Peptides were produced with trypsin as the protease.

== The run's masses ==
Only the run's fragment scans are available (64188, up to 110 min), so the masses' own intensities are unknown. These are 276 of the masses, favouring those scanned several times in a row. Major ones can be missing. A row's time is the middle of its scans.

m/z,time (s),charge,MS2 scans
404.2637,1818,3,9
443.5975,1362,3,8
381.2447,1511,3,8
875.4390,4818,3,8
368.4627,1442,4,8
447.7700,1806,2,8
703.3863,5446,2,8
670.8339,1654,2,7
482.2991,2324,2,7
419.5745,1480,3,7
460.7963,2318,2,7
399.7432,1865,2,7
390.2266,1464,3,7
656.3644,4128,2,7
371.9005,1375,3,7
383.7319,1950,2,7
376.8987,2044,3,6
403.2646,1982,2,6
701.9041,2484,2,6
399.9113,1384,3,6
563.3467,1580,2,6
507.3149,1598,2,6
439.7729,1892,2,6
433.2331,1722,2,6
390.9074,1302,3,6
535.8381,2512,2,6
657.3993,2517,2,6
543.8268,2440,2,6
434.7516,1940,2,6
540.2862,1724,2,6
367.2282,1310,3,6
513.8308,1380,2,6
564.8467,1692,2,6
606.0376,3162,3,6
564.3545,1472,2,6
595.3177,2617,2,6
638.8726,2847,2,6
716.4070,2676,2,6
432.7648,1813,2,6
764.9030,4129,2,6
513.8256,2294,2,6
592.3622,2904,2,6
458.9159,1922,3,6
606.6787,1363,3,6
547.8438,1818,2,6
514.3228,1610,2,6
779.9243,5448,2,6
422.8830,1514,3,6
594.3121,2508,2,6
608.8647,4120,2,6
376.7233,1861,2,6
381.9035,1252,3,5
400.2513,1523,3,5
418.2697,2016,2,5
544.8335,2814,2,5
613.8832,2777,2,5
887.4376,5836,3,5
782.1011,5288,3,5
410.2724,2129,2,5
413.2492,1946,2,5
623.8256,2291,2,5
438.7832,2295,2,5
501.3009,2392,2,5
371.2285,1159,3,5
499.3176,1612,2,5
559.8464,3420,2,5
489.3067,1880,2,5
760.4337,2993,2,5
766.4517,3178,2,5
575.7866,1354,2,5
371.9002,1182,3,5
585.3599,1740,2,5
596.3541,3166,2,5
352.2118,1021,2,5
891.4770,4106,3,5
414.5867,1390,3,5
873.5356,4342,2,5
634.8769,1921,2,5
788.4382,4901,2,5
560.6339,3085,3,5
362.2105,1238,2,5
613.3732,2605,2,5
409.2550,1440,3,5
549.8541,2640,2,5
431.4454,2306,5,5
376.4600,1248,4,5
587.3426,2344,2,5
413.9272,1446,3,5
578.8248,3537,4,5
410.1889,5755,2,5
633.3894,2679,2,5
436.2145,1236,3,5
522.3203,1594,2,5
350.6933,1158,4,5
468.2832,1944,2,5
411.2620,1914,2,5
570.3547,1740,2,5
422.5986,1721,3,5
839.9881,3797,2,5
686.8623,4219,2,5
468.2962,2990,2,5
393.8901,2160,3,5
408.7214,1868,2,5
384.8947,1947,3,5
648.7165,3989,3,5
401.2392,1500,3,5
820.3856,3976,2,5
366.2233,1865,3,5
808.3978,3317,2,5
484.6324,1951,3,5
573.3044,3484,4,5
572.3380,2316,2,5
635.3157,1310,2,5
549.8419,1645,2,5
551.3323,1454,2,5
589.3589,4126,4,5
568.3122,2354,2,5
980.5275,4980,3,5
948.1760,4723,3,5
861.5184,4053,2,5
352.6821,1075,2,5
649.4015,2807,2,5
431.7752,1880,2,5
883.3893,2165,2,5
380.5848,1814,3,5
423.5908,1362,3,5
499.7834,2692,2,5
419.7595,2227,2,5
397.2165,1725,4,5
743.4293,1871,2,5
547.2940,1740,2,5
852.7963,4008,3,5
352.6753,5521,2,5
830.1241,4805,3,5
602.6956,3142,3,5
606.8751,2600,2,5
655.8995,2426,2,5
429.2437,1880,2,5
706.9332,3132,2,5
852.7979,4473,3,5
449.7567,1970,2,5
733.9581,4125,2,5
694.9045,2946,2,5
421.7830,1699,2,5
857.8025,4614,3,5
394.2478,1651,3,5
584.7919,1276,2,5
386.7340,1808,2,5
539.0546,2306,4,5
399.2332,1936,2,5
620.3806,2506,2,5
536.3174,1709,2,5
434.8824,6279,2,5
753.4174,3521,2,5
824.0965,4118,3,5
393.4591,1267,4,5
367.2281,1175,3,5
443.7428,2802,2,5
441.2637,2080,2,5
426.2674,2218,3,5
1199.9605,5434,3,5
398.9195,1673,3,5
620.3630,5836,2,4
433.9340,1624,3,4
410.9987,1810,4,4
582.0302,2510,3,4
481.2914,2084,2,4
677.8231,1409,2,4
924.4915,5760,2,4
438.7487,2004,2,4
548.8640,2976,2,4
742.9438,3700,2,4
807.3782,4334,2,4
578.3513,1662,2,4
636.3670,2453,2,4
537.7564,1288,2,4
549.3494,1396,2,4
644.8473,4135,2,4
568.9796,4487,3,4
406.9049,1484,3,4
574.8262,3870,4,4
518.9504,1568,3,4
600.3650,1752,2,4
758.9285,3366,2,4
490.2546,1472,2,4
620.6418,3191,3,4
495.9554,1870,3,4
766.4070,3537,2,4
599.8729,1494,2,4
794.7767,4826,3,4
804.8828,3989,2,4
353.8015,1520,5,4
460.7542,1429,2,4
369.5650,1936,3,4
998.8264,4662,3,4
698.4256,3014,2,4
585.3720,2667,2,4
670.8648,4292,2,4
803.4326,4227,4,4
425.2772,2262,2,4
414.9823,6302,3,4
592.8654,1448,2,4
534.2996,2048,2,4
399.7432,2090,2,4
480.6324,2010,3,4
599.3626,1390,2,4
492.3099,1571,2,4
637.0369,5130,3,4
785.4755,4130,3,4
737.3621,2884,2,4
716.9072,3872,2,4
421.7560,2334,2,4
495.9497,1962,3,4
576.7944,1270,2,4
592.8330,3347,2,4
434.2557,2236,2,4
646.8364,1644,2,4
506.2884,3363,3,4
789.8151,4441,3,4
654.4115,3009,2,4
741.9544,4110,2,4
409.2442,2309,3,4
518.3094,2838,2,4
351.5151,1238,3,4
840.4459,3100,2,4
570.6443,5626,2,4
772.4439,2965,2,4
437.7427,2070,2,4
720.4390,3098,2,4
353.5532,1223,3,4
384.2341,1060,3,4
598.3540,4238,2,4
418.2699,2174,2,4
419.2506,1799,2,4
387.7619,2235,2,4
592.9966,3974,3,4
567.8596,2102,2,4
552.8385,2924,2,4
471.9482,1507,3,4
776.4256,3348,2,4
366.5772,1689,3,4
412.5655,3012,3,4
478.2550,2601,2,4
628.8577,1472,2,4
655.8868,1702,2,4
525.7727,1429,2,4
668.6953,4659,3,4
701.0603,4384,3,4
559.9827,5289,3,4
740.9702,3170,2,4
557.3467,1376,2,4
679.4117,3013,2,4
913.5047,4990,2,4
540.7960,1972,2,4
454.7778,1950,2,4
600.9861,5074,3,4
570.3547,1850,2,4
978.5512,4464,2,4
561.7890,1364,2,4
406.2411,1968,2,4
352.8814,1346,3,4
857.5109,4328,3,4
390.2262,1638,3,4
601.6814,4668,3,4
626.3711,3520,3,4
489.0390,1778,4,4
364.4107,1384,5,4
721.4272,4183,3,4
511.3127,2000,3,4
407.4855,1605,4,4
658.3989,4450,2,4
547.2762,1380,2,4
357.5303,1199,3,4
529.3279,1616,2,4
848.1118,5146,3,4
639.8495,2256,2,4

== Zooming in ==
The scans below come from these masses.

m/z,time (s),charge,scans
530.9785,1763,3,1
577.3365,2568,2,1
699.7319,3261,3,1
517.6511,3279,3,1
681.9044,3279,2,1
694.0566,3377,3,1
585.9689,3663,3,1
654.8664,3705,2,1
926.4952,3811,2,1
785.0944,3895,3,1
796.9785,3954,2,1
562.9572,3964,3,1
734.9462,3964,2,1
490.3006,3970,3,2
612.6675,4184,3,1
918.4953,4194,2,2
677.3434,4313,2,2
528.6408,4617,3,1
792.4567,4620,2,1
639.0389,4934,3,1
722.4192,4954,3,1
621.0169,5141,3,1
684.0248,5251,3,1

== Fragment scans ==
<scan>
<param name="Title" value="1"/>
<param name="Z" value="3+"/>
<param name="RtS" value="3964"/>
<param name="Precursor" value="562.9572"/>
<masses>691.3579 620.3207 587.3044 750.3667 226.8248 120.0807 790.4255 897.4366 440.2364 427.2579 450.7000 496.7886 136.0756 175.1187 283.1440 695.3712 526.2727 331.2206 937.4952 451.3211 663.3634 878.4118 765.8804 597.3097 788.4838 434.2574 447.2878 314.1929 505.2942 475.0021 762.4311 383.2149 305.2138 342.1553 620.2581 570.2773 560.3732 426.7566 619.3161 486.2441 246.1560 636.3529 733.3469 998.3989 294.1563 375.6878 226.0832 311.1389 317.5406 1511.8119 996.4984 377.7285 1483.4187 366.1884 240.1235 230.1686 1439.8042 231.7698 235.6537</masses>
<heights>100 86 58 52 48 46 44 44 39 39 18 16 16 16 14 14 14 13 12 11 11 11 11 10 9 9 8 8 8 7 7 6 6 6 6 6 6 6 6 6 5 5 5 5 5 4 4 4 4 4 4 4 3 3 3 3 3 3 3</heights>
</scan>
Peaks accounted for:
120.0807	imm(F)
136.0756	imm(Y)
175.1187	y1
246.1560	y2
283.1440	int. FY-CO
294.1563	y5++
305.2138	tag ion
311.1389	int. FY
342.1553	int. FGH
366.1884	y3-NH3
375.6878	y6++
383.2149	y3
434.2574	b1
440.2364	y4
505.2942	b2
570.2773	y5-NH3
587.3044	y5
620.3207	b3
663.3634	a4
691.3579	b4
733.3469	y6-NH3
750.3667	y6
762.4311	a5
790.4255	b5
897.4366	y7
937.4952	b6
996.4984	y8
Plausible peptides:
1. (+304.21)-EADAVFYFGHAR	confident, 99%

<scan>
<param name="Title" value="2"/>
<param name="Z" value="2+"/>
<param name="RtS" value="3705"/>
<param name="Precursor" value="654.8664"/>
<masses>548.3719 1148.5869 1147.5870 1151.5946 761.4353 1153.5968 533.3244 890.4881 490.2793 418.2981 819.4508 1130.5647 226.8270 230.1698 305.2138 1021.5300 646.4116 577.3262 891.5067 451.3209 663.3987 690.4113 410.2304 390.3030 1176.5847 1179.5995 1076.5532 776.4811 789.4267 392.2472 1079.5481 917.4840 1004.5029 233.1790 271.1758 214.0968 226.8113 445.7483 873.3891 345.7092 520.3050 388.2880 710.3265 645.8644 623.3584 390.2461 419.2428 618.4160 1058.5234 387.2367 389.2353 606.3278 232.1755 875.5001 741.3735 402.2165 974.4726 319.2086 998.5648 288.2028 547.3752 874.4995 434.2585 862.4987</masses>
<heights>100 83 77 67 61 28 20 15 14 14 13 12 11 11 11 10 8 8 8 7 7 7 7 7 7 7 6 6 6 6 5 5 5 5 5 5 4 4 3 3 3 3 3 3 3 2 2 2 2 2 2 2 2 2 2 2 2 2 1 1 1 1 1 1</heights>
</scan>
Peaks accounted for:
271.1758	y2-NH3
288.2028	y2
305.2138	tag ion
392.2472	b1
402.2165	y3-NH3
419.2428	y3
490.2793	y4
520.3050	b2
577.3262	b3
645.8644	p-H2O++
690.4113	b4
789.4267	y7
819.4508	b5
862.4987	a6
890.4881	b6
917.4840	y8
1004.5029	b7-NH3
1021.5300	b7
Plausible peptides:
1. (+304.21)-SQGLEAMIR	fairly confident, 90%

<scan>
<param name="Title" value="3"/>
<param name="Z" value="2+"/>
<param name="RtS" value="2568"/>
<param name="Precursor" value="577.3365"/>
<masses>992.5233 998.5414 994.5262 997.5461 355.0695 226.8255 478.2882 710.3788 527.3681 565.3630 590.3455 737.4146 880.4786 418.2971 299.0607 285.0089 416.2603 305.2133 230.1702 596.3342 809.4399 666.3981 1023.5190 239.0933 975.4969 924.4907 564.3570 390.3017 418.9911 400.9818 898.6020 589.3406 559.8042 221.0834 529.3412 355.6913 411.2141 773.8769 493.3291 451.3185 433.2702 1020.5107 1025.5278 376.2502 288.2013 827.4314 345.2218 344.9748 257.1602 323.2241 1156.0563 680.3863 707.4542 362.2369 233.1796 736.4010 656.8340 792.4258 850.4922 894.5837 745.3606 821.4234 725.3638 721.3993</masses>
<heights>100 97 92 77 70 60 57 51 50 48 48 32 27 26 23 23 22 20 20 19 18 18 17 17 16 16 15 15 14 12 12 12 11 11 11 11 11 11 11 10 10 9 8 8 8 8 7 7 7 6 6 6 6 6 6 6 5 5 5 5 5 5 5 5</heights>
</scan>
Peaks accounted for:
257.1602	y2-NH3
305.2133	tag ion
345.2218	y3
362.2369	b1
433.2702	b2
596.3342	b3
710.3788	b4
721.3993	y6
792.4258	y7
809.4399	b5
880.4786	b6
Plausible peptides:
1. (+304.21)-GAYNVAVR	fairly confident, 90%

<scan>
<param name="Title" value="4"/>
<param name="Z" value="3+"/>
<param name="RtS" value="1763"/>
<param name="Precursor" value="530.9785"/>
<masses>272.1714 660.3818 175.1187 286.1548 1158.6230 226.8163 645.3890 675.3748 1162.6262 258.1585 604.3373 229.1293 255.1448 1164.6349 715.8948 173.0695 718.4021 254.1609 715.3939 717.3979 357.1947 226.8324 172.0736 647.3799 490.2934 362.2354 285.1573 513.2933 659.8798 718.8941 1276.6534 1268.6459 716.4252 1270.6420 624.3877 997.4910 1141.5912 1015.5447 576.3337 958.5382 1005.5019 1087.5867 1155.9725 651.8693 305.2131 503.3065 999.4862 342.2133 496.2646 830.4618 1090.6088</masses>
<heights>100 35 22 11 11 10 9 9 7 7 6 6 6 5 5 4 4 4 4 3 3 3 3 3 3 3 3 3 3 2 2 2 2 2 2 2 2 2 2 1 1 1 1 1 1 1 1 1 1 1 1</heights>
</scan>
Peaks accounted for:
175.1187	y1
254.1609	y2-H2O
255.1448	y2-NH3
272.1714	y2
305.2131	tag ion
362.2354	b1
490.2934	b2
604.3373	b3
645.3890	int. PK(+304.21)D
647.3799	a4
651.8693	b7-NH3++
660.3818	b7++
675.3748	b4
716.4252	int. APK(+304.21)D
Plausible peptides:
1. (+304.21)-GQNAPK(+304.21)DPR	confident, 99%

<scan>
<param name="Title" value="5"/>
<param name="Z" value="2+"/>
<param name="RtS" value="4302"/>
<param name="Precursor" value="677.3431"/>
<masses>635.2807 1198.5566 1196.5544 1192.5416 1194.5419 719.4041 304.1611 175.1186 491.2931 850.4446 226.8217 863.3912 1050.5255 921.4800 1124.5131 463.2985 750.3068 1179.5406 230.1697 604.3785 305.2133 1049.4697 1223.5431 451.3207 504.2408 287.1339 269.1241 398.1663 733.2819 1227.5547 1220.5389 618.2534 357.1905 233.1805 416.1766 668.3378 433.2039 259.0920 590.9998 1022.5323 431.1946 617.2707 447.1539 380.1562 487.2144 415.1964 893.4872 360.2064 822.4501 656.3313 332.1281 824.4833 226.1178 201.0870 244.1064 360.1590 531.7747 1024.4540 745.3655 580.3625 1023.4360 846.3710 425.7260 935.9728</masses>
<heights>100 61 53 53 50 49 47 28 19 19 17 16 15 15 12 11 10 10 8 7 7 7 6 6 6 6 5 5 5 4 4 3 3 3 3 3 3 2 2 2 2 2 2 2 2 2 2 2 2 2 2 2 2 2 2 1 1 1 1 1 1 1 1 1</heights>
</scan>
Peaks accounted for:
175.1186	y1
201.0870	int. AE
259.0920	int. EE
287.1339	y2-NH3
304.1611	y2
305.2133	tag ion
332.1281	int. MAE
360.1590	int. LDM
415.1964	y3-H2O
416.1766	y3-NH3
431.1946	int. LDMA
433.2039	y3
447.1539	int. DMAE
463.2985	a1
487.2144	y4-NH3
491.2931	b1
504.2408	y4
604.3785	b2
617.2707	y5-H2O
618.2534	y5-NH3
635.2807	y5
668.3378	p-H2O++
719.4041	b3
733.2819	y6-NH3
750.3068	y6
822.4501	a4
846.3710	y7-NH3
850.4446	b4
863.3912	y7
893.4872	a5
921.4800	b5
1022.5323	a6
1050.5255	b6
Plausible peptides:
1. (+304.21)-WLDMAEER	confident, 99%

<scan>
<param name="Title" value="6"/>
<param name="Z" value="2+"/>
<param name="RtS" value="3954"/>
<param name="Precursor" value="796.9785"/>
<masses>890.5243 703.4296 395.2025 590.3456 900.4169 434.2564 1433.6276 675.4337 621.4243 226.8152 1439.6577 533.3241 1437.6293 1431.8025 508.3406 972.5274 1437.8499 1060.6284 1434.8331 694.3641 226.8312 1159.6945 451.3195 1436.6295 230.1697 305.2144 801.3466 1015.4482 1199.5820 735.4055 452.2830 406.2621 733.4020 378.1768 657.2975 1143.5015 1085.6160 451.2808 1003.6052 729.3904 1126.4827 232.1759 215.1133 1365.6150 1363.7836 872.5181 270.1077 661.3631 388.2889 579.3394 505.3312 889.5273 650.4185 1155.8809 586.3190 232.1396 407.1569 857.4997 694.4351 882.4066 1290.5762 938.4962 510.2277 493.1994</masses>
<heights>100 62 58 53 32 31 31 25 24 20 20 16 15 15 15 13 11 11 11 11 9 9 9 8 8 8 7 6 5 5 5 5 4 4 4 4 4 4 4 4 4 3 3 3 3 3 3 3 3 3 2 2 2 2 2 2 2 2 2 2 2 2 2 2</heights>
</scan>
Peaks accounted for:
270.1077	int. PGD
305.2144	tag ion
406.2621	a1
434.2564	b1
451.3195	y1
505.3312	a2
508.3406	y2
533.3241	b2
590.3456	b3
621.4243	y3
675.4337	a4
703.4296	b4
857.4997	b6
872.5181	y6-H2O
890.5243	y6
972.5274	b7
1003.6052	y7
1060.6284	y8
1085.6160	b8
1159.6945	y9
Plausible peptides:
1. (+304.21)-EVGIPGDLGK(+304.21)	confident, 98%

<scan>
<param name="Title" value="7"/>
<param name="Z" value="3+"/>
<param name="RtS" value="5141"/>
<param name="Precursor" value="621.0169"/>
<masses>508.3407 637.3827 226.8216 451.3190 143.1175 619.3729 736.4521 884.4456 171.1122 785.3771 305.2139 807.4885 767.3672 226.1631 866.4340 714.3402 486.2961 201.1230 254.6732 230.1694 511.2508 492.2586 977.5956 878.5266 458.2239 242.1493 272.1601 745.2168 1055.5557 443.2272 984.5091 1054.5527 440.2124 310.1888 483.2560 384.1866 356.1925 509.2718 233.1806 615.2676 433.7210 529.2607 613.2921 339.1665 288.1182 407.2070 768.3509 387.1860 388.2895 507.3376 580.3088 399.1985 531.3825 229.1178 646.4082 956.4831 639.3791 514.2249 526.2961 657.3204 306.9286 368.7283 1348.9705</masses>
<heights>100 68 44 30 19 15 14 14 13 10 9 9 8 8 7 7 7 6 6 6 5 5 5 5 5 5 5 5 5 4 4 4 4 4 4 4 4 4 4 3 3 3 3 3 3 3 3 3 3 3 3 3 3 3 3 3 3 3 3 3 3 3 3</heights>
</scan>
Peaks accounted for:
143.1175	a2
171.1122	b2
201.1230	int. VE-CO
226.1631	y1++
229.1178	int. VE
242.1493	int. VAA
254.6732	y2++
272.1601	b3
288.1182	int. TDA
305.2139	tag ion
310.1888	y3-H2O++
356.1925	int. QQV
368.7283	y4++
387.1860	b4
399.1985	int. AAQQ
440.2124	b5-H2O
451.3190	y1
458.2239	b5
508.3407	y2
511.2508	b6-H2O
529.2607	b6
619.3729	y3-H2O
637.3827	y3
657.3204	b7
736.4521	y4
767.3672	b8-H2O
768.3509	b8-NH3
785.3771	b8
807.4885	y5
866.4340	b9-H2O
878.5266	y6
884.4456	b9
977.5956	y7
1054.5527	b11
1055.5557	b11 M+1
Plausible peptides:
1. GLTDAAQQVVAAVEGK(+304.21)	confident, 99%

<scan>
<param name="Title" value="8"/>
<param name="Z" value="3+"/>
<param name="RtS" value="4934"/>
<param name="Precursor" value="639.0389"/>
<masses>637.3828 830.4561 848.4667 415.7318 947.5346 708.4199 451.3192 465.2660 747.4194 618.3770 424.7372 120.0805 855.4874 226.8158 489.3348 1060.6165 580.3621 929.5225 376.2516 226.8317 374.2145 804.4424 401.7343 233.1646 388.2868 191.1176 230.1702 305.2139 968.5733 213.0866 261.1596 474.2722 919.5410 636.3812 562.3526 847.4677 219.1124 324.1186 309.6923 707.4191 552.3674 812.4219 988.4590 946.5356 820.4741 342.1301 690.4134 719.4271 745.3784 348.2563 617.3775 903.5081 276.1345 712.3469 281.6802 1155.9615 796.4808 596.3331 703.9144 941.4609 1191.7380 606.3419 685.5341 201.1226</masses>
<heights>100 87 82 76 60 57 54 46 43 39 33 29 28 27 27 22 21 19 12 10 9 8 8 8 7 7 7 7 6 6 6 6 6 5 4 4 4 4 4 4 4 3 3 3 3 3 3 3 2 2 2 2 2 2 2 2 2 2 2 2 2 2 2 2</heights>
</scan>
Peaks accounted for:
120.0805	imm(F)
191.1176	int. FA-CO
201.1226	int. TV
219.1124	int. FA
233.1646	int. LF-CO
261.1596	int. LF
276.1345	int. FAG
305.2139	tag ion
348.2563	a1
376.2516	b1
451.3192	y1
489.3348	b2
562.3526	y2-H2O
580.3621	y2
618.3770	b3
637.3828	y3
690.4134	y4-H2O
708.4199	y4
719.4271	a4
747.4194	b4
820.4741	a5
830.4561	b5-H2O
848.4667	b5
855.4874	y5
919.5410	a6
929.5225	b6-H2O
947.5346	b6
968.5733	y6
1060.6165	b7
Plausible peptides:
1. (+304.21)-ALEETVLFAGQ(+0.98)K(+304.21)	confident, 99%

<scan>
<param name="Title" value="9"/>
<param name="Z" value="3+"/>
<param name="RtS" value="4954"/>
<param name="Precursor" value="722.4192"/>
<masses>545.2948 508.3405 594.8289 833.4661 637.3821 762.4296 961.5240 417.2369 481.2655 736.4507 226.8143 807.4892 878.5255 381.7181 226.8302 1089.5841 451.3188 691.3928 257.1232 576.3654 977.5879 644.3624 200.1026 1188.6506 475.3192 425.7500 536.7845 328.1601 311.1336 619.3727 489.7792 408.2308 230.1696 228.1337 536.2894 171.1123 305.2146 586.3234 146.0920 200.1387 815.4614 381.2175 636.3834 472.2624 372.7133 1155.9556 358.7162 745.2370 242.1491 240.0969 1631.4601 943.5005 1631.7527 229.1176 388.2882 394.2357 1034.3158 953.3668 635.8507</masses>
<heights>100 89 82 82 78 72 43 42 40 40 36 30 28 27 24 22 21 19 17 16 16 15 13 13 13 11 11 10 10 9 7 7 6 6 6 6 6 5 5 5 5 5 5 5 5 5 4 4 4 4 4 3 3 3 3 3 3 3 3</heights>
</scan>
Compared with scan 7, this peptide measures about 304.21 Da heavier. Recurring here: scan 7's y1, y2, y3, y4, y5, y6 and y7. Shifted by that mass: that scan's b2 to 475.3192, b3 to 576.3654, b4 to 691.3928, b5 to 762.4296, b6 to 833.4661.
Peaks accounted for:
171.1123	int. VA
200.1026	int. AQ
200.1387	int. QV-CO
228.1337	int. QV
229.1176	int. VE
242.1491	int. VAA
257.1232	int. QQ
305.2146	tag ion
328.1601	int. AQQ
451.3188	y1
475.3192	b2
508.3405	y2
576.3654	b3
619.3727	y3-H2O
637.3821	y3
691.3928	b4
736.4507	y4
762.4296	b5
807.4892	y5
815.4614	b6-H2O
833.4661	b6
878.5255	y6
961.5240	b7
977.5879	y7
1089.5841	b8
1188.6506	b9
Plausible peptides:
1. (+304.21)-GLTDAAQQVVAAVEGK(+304.21)	confident, 99%

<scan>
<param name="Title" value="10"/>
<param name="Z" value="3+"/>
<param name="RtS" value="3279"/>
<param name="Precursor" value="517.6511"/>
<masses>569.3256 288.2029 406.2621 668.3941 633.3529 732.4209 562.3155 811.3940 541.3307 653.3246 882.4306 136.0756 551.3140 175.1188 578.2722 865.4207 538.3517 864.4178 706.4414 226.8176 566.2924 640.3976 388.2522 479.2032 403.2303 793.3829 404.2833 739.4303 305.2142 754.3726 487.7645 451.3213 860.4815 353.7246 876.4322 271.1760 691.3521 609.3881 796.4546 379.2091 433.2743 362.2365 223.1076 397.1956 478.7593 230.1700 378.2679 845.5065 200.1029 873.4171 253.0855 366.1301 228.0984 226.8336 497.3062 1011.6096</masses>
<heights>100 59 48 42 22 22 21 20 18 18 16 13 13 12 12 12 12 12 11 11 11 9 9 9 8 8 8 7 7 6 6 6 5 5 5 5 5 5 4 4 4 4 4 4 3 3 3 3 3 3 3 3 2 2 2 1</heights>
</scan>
Peaks accounted for:
305.2142	tag ion
353.7246	y4++
362.2365	b1
451.3213	y1
538.3517	y2
562.3155	b3
609.3881	y3
633.3529	b4
706.4414	y4
732.4209	b5
845.5065	b6
Plausible peptides:
1. (+304.21)-GEAAVLPASK(+304.21)	confident, 98%
Probably co-isolated: (+304.21)-TYVAGTSYDLR (3+, m/z 517.28): y1 175.1188, y2 288.2029, y3 403.2303, y4 566.2924, b2 569.3256, y5 653.3246, b3 668.3941, b4 739.4303, y6 754.3726, b5 796.4546, y7 811.3940, y8 882.4306

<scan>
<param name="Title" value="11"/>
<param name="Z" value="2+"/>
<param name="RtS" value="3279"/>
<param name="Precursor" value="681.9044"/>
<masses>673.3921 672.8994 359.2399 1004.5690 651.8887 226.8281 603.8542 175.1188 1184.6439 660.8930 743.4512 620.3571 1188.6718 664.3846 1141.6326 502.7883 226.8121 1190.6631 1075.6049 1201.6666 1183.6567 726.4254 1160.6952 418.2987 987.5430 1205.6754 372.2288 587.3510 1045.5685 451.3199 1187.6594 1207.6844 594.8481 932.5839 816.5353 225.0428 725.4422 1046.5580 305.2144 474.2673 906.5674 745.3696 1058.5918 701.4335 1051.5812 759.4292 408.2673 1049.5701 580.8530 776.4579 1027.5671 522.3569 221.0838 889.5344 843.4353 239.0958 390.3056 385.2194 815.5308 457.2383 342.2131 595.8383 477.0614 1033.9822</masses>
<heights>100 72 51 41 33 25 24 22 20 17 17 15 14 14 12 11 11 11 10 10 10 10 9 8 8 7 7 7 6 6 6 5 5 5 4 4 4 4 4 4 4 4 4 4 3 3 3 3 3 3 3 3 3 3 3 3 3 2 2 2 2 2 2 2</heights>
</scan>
Peaks accounted for:
175.1188	y1
305.2144	tag ion
342.2131	y3-NH3
359.2399	y3
372.2288	y6++
385.2194	int. DRL
390.3056	a1
418.2987	b1
457.2383	y4-NH3
474.2673	y4
502.7883	b6++
587.3510	y5
594.8481	b8++
620.3571	b3
672.8994	p-H2O++
673.3921	p-NH3++
725.4422	y6-H2O
726.4254	y6-NH3
743.4512	y6
759.4292	b4-NH3
776.4579	b4
889.5344	b5
987.5430	b6-NH3
1004.5690	b6
1075.6049	b7
Plausible peptides:
1. (+304.21)-LSDRLDAIR	confident, 99%

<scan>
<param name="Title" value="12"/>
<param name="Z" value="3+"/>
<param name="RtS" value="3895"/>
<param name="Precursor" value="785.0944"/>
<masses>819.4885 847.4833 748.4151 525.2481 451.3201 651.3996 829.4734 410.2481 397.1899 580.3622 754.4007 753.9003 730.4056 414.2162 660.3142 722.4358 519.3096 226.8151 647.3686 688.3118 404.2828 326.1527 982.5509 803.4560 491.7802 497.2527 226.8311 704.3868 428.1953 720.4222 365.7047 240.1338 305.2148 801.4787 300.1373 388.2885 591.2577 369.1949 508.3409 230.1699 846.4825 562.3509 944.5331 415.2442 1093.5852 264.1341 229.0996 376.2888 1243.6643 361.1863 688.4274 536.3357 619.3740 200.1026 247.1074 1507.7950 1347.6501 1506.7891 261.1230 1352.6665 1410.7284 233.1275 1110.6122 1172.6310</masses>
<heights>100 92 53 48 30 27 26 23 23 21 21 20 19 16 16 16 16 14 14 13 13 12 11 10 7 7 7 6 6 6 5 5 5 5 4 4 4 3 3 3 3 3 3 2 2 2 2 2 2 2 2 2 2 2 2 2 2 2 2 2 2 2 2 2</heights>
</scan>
Peaks accounted for:
200.1026	int. AQ
229.0996	int. PM
233.1275	int. YP-CO
240.1338	int. PAA
261.1230	int. YP
300.1373	int. PMA
305.2148	tag ion
326.1527	int. PPM
376.2888	a1
397.1899	int. PPMA
404.2828	b1
410.2481	y5++
428.1953	int. PMAQ
451.3201	y1
491.7802	y6++
519.3096	b2
525.2481	int. PPMAQ
562.3509	y2-H2O
580.3622	y2
591.2577	int. PMAQY
619.3740	a3
647.3686	b3
651.3996	y3
688.3118	int. PPMAQY
720.4222	a4
722.4358	y4
730.4056	b4-H2O
748.4151	b4
753.9003	y11++
754.4007	y11++ M+1
801.4787	y5-H2O
819.4885	y5
829.4734	b5-H2O
847.4833	b5
944.5331	b6
982.5509	y6
1093.5852	y7-NH3
1110.6122	y7
1172.6310	b8
1243.6643	b9
1506.7891	y11
1507.7950	y11 M+1
Plausible peptides:
1. (+304.21)-VDQTVPPMAQYPAAEK(+304.21)	confident, 99%

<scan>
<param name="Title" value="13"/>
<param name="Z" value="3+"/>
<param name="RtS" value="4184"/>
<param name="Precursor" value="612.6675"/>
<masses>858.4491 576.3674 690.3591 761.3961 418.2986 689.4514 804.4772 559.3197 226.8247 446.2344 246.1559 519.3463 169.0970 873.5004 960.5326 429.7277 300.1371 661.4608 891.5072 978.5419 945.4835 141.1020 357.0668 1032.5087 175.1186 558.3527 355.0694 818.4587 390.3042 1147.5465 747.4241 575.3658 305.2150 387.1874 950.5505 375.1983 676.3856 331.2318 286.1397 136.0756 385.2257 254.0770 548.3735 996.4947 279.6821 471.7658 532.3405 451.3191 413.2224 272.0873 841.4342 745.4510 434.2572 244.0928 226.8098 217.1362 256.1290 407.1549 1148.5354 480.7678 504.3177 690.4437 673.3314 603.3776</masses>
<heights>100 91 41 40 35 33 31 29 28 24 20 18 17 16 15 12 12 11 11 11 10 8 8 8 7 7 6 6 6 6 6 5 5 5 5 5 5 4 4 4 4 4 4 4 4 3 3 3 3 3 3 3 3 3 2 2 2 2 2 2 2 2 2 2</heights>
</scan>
Peaks accounted for:
141.1020	int. PA-CO
169.0970	int. PA
175.1186	y1
246.1559	y2
256.1290	int. SPA
286.1397	int. GID
300.1371	int. PAM
305.2150	tag ion
375.1983	y3
387.1874	int. TGID
390.3042	a1
413.2224	int. PAMI
418.2986	b1
429.7277	y8++
446.2344	y4
519.3463	b2
548.3735	a3
558.3527	b3-H2O
559.3197	y5
576.3674	b3
661.4608	a4
673.3314	y6-NH3
689.4514	b4
690.3591	y6
761.3961	y7
804.4772	b5
858.4491	y8
873.5004	b6-H2O
891.5072	b6
945.4835	y9
950.5505	a7
960.5326	b7-H2O
978.5419	b7
1032.5087	y10
1147.5465	y11
Plausible peptides:
1. (+304.21)-ITGIDSSPAMIAEAR	confident, 99%

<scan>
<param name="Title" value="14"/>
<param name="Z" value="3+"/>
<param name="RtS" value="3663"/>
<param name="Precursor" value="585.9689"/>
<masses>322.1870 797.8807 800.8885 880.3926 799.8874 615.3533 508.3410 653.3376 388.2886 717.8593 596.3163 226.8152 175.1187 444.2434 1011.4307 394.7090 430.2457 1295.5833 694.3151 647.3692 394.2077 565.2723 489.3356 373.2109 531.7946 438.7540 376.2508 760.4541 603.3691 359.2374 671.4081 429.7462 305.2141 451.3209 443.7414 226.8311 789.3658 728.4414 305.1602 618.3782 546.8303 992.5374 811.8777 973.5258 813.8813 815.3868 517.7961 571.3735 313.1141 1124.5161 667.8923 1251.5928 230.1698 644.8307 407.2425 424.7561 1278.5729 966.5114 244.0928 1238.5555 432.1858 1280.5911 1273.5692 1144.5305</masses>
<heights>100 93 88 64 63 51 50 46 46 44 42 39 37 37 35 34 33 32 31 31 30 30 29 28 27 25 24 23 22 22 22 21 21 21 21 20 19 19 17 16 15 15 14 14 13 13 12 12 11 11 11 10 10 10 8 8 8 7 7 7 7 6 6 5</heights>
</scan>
Peaks accounted for:
175.1187	y1
244.0928	int. EN
305.1602	y2-NH3
305.2141	tag ion
322.1870	y2
429.7462	b5-H2O++
430.2457	b5-NH3++
432.1858	y6-NH3++
438.7540	b5++
531.7946	b6++
565.2723	y4
596.3163	b7++
615.3533	b3-NH3
644.8307	b8-NH3++
653.3376	b8++
694.3151	y5
717.8593	b9++
728.4414	b4-NH3
880.3926	y6
1011.4307	y7
1124.5161	y8
1238.5555	y9
1295.5833	y10
Plausible peptides:
1. (+304.21)-RGNIMWENEFR	confident, 99%

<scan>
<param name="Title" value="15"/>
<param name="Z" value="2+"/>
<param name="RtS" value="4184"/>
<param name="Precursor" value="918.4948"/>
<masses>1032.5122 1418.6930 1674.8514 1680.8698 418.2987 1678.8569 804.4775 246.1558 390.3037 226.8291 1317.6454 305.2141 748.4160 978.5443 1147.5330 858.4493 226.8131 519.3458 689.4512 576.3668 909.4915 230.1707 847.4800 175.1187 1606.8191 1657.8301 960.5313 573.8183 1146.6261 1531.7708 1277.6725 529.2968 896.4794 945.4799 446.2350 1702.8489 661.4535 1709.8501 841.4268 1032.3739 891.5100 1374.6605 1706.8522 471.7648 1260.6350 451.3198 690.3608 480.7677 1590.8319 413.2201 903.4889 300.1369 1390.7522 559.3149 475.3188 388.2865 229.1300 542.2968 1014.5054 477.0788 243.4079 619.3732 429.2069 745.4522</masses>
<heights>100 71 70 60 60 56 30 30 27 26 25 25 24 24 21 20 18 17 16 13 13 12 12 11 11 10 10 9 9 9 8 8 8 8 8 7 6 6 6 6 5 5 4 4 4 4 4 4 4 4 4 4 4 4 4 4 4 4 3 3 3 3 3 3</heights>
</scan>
Same neutral mass as scan 13, in a different charge state and at about the same time. Shared peaks include scan 13's y2, y4, y5, y6, y8, y9, y10 and y11.
Peaks accounted for:
175.1187	y1
229.1300	y2-NH3
246.1558	y2
300.1369	int. PAM
305.2141	tag ion
390.3037	a1
413.2201	int. PAMI
418.2987	b1
429.2069	y4-NH3
446.2350	y4
519.3458	b2
542.2968	y5-NH3
559.3149	y5
576.3668	b3
661.4535	a4
689.4512	b4
690.3608	y6
804.4775	b5
841.4268	y8-NH3
858.4493	y8
891.5100	b6
909.4915	p-H2O++
945.4799	y9
960.5313	b7-H2O
978.5443	b7
1014.5054	y10-H2O
1032.5122	y10
1146.6261	b9
1147.5330	y11
1260.6350	y12
1277.6725	b10
1317.6454	y13
1390.7522	b11
1418.6930	y14
1590.8319	b13
Plausible peptides:
1. (+304.21)-ITGIDSSPAMIAEAR	confident, 99%

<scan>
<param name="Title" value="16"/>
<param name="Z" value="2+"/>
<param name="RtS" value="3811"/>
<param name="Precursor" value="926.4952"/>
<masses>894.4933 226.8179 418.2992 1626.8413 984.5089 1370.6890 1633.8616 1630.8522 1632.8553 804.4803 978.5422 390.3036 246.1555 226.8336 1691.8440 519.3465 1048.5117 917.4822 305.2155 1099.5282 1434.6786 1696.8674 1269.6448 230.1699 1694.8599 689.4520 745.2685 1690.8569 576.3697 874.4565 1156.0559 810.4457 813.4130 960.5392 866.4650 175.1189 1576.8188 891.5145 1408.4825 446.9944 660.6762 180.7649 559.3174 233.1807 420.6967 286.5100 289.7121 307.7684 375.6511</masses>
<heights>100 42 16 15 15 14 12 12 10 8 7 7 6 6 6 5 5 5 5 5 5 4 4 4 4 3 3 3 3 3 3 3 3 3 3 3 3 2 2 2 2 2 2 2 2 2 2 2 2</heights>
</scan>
Compared with scan 13, this peptide measures about 16.00 Da heavier. The peaks in common include scan 13's b3, b4, b5, b6, b7, y1, y2 and y5. Moved by the same mass: scan 13's y8 to 874.4565, y10 to 1048.5117.
Peaks accounted for:
175.1189	y1
246.1555	y2
305.2155	tag ion
390.3036	a1
418.2992	b1
519.3465	b2
559.3174	y5
576.3697	b3
689.4520	b4
804.4803	b5
810.4457	y8-CH4SO
874.4565	y8
891.5145	b6
894.4933	p-CH4SO++
917.4822	p-H2O++
960.5392	b7-H2O
978.5422	b7
984.5089	y10-CH4SO
1048.5117	y10
1269.6448	y13-CH4SO
1370.6890	y14-CH4SO
1434.6786	y14
Plausible peptides:
1. (+304.21)-ITGIDSSPAM(+15.99)IAEAR	confident, 99%

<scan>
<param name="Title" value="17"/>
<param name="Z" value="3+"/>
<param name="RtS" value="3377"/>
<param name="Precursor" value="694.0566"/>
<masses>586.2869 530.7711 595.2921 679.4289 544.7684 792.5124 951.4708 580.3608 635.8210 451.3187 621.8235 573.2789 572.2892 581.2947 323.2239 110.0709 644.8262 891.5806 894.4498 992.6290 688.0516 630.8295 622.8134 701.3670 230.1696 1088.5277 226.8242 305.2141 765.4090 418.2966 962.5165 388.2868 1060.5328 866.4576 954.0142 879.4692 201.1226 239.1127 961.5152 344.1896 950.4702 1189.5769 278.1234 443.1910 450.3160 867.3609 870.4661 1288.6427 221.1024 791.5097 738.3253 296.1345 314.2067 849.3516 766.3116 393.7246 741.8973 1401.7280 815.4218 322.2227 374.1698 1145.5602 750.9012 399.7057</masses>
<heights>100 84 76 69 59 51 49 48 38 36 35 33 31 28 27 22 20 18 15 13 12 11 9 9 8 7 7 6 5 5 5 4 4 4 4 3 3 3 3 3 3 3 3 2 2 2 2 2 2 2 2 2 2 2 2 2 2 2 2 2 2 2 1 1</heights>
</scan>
Peaks accounted for:
110.0709	imm(H)
201.1226	int. TV
221.1024	int. HT-H2O
239.1127	int. HT
278.1234	int. GHT-H2O
296.1345	int. GHT
305.2141	tag ion
314.2067	int. TVI
451.3187	y1
544.7684	b7++
580.3608	y2
586.2869	b8-H2O++
595.2921	b8++
635.8210	b9-H2O++
644.8262	b9++
679.4289	y3
688.0516	p-H2O+++
701.3670	b10++
741.8973	b11-H2O++
750.9012	b11++
765.4090	b4
792.5124	y4
815.4218	b12++
866.4576	a5
891.5806	y5
894.4498	b5
951.4708	b6
992.6290	y6
1060.5328	a7
1088.5277	b7
1189.5769	b8
1288.6427	b9
1401.7280	b10
Plausible peptides:
1. (+304.21)-Q(-17.03)YVSEGHTVIVEK(+304.21)	leaning, 70%

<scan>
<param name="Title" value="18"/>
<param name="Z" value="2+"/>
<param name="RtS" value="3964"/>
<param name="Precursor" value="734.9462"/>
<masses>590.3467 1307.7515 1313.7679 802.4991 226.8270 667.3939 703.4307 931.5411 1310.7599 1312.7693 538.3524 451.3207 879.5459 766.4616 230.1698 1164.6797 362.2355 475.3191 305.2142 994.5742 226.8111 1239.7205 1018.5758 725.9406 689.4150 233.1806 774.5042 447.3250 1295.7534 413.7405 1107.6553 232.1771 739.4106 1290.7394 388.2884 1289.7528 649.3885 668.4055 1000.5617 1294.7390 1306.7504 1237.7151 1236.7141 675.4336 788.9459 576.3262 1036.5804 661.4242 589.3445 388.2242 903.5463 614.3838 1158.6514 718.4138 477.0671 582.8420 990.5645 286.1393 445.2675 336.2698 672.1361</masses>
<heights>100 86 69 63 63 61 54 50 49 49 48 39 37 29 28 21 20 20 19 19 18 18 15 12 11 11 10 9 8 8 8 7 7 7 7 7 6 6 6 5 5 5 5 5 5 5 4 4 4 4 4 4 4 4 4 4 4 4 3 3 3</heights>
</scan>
Peaks accounted for:
305.2142	tag ion
362.2355	b1
447.3250	a2
451.3207	y1
475.3191	b2
538.3524	y2
590.3467	b3
649.3885	y3-H2O
667.3939	y3
675.4336	a4
703.4307	b4
725.9406	p-H2O++
766.4616	y4
774.5042	a5
802.4991	b5
879.5459	y5
903.5463	a6
931.5411	b6
994.5742	y6
1000.5617	b7-H2O
1018.5758	b7
1107.6553	y7
Plausible peptides:
1. (+304.21)-GLDLVESK(+304.21)	confident, 99%

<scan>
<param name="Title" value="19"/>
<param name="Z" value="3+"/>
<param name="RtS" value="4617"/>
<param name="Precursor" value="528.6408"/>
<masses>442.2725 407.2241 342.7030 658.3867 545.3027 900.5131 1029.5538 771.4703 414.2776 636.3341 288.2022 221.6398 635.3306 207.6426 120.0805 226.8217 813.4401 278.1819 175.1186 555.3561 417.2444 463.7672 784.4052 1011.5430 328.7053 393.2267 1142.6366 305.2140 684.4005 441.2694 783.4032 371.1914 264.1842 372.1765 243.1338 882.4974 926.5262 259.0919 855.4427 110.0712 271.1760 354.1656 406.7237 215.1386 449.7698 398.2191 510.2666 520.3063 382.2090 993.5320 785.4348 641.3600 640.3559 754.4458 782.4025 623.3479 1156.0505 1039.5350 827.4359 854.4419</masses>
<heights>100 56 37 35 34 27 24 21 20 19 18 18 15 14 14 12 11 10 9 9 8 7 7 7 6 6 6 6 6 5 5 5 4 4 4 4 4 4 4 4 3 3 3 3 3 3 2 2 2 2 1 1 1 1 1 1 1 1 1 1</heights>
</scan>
Peaks accounted for:
110.0712	imm(H)
175.1186	y1
215.1386	int. IE-CO
221.6398	b1++
243.1338	int. IE
259.0919	int. EE
271.1760	y2-NH3
278.1819	b2++
288.2022	y2
305.2140	tag ion
342.7030	b3++
354.1656	int. IEE-H2O
371.1914	int. IQE
372.1765	int. IEE
398.2191	b4-H2O++
407.2241	b4++
414.2776	a1
417.2444	y3
442.2725	b1
463.7672	b5++
520.3063	b6++
545.3027	y4
555.3561	b2
641.3600	y5-NH3
658.3867	y5
684.4005	b3
754.4458	y6-NH3
771.4703	y6
813.4401	b4
882.4974	y7-H2O
900.5131	y7
926.5262	b5
1011.5430	y8-H2O
1029.5538	y8
1142.6366	y9
Plausible peptides:
1. (+304.21)-HIEELIQELR	confident, 99%

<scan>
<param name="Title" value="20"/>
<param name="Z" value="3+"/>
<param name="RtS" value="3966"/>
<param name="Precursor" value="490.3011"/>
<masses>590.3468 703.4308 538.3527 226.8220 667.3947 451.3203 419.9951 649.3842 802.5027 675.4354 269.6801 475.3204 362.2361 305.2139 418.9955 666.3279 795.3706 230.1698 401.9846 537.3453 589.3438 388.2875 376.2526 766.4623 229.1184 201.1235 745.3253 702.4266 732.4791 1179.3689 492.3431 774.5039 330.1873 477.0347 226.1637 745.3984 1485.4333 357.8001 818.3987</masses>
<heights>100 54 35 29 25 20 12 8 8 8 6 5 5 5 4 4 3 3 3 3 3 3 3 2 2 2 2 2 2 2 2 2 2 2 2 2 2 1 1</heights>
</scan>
Same neutral mass as scan 18, at another charge and at about the same time. Recurring here: scan 18's b2, b3, b4, b5, y1, y2, y3 and y4.
Peaks accounted for:
201.1235	int. LD-CO
226.1637	y1++
229.1184	int. LD
269.6801	y2++
305.2139	tag ion
362.2361	b1
451.3203	y1
475.3204	b2
538.3527	y2
590.3468	b3
649.3842	y3-H2O
667.3947	y3
675.4354	a4
703.4308	b4
766.4623	y4
774.5039	a5
802.5027	b5
Plausible peptides:
1. (+304.21)-GLDLVESK(+304.21)	confident, 99%

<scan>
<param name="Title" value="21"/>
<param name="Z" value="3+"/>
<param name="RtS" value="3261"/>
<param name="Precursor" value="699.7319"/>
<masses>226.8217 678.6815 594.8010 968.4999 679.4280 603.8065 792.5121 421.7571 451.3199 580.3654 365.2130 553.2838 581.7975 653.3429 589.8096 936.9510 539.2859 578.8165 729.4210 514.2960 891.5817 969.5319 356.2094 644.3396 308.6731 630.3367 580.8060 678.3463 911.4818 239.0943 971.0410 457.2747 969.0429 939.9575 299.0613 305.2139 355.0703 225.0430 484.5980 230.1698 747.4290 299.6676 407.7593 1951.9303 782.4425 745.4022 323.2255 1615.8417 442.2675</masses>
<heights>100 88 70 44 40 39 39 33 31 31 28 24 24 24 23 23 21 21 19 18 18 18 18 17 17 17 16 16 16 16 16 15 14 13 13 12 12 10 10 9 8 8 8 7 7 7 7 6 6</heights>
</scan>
Peaks accounted for:
305.2139	tag ion
451.3199	y1
553.2838	b7++
580.3654	y2
594.8010	b8-H2O++
603.8065	b8++
644.3396	b9-H2O++
653.3429	b9++
679.4280	y3
782.4425	b4
792.5121	y4
891.5817	y5
911.4818	b5
968.4999	b6
Plausible peptides:
1. (+304.21)-QYVSEGHTVIVEK(+304.21)	confident, 99%

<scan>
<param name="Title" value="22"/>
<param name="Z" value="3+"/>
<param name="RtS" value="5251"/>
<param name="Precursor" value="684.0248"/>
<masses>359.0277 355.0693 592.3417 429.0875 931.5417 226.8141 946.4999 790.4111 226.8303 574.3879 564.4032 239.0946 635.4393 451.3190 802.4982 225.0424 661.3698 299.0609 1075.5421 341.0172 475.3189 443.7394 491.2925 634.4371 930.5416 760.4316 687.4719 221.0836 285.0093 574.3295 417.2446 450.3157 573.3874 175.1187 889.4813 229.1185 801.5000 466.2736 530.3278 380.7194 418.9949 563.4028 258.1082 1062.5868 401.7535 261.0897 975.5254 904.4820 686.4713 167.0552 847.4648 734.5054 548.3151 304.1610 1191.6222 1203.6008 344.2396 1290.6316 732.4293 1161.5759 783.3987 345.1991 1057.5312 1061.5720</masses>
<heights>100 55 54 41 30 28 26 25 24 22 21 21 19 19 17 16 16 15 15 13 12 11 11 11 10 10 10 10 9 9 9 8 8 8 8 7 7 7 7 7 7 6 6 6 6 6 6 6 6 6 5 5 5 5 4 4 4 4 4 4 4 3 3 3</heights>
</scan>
Peaks accounted for:
175.1187	y1
258.1082	int. GAE
304.1610	y2
417.2446	y3
491.2925	b1
530.3278	y4
574.3295	b2-H2O
592.3417	b2
661.3698	y5
760.4316	b4
790.4111	y6
847.4648	b5
889.4813	y7
904.4820	b6
946.4999	y8
975.5254	b7
1057.5312	y9-H2O
1075.5421	y9
1161.5759	b9
1203.6008	y11
1290.6316	y12
Plausible peptides:
1. (+304.21)-WTPASGAEGVEMLLER	confident, 99%

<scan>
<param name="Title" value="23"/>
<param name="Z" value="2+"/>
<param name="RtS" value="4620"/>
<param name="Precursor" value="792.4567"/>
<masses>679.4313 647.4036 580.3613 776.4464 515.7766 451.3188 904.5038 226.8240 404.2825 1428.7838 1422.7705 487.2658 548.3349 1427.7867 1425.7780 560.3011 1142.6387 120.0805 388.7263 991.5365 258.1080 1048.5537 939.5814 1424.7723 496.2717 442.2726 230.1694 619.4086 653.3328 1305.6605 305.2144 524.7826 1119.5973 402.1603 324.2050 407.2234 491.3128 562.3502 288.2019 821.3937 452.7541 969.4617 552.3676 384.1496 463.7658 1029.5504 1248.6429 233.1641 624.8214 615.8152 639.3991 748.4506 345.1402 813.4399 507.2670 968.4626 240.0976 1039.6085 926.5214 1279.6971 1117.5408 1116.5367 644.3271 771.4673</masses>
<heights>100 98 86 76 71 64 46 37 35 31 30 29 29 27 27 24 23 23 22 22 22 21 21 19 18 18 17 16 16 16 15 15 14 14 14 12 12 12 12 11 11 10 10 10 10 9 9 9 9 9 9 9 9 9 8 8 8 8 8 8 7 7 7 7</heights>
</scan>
The same neutral mass as scan 19, at another charge and at about the same time. Shared peaks include that scan's b1, b4, b5, b5++, y2, y6, y8 and y9.
Peaks accounted for:
288.2019	y2
305.2144	tag ion
442.2726	b1
463.7658	b5++
771.4673	y6
813.4399	b4
926.5214	b5
1029.5504	y8
1039.6085	b6
1142.6387	y9
Plausible peptides:
1. (+304.21)-HIEELIQELR	fairly confident, 90%
Probably co-isolated: (+304.21)-VSGVEQSGAEGMFIVEK(+304.21) (3+, m/z 792.43): y1 451.3188, b2 491.3128, b3 548.3349, y2 580.3613, b4 647.4036, y3 679.4313, b5 776.4464, b6 904.5038, y5 939.5814, b7 991.5365, b8 1048.5537, b9 1119.5973, b10 1248.6429, b11 1305.6605

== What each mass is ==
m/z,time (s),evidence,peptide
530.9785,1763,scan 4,(+304.21)-GQNAPK(+304.21)DPR
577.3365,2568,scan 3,(+304.21)-GAYNVAVR
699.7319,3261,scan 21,(+304.21)-QYVSEGHTVIVEK(+304.21)
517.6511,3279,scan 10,(+304.21)-GEAAVLPASK(+304.21)
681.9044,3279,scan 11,(+304.21)-LSDRLDAIR
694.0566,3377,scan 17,(+304.21)-Q(-17.03)YVSEGHTVIVEK(+304.21) (uncertain)
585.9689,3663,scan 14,(+304.21)-RGNIMWENEFR
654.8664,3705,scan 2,(+304.21)-SQGLEAMIR
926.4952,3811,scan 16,(+304.21)-ITGIDSSPAM(+15.99)IAEAR
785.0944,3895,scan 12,(+304.21)-VDQTVPPMAQYPAAEK(+304.21)
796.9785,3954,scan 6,(+304.21)-EVGIPGDLGK(+304.21)
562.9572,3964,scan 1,(+304.21)-EADAVFYFGHAR
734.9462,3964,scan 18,(+304.21)-GLDLVESK(+304.21)
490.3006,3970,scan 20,(+304.21)-GLDLVESK(+304.21)
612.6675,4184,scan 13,(+304.21)-ITGIDSSPAMIAEAR
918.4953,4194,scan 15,(+304.21)-ITGIDSSPAMIAEAR
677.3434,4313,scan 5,(+304.21)-WLDMAEER
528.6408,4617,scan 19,(+304.21)-HIEELIQELR
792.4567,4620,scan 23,(+304.21)-HIEELIQELR
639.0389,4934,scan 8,(+304.21)-ALEETVLFAGQ(+0.98)K(+304.21)
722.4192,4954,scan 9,(+304.21)-GLTDAAQQVVAAVEGK(+304.21)
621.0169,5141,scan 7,GLTDAAQQVVAAVEGK(+304.21)
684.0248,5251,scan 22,(+304.21)-WTPASGAEGVEMLLER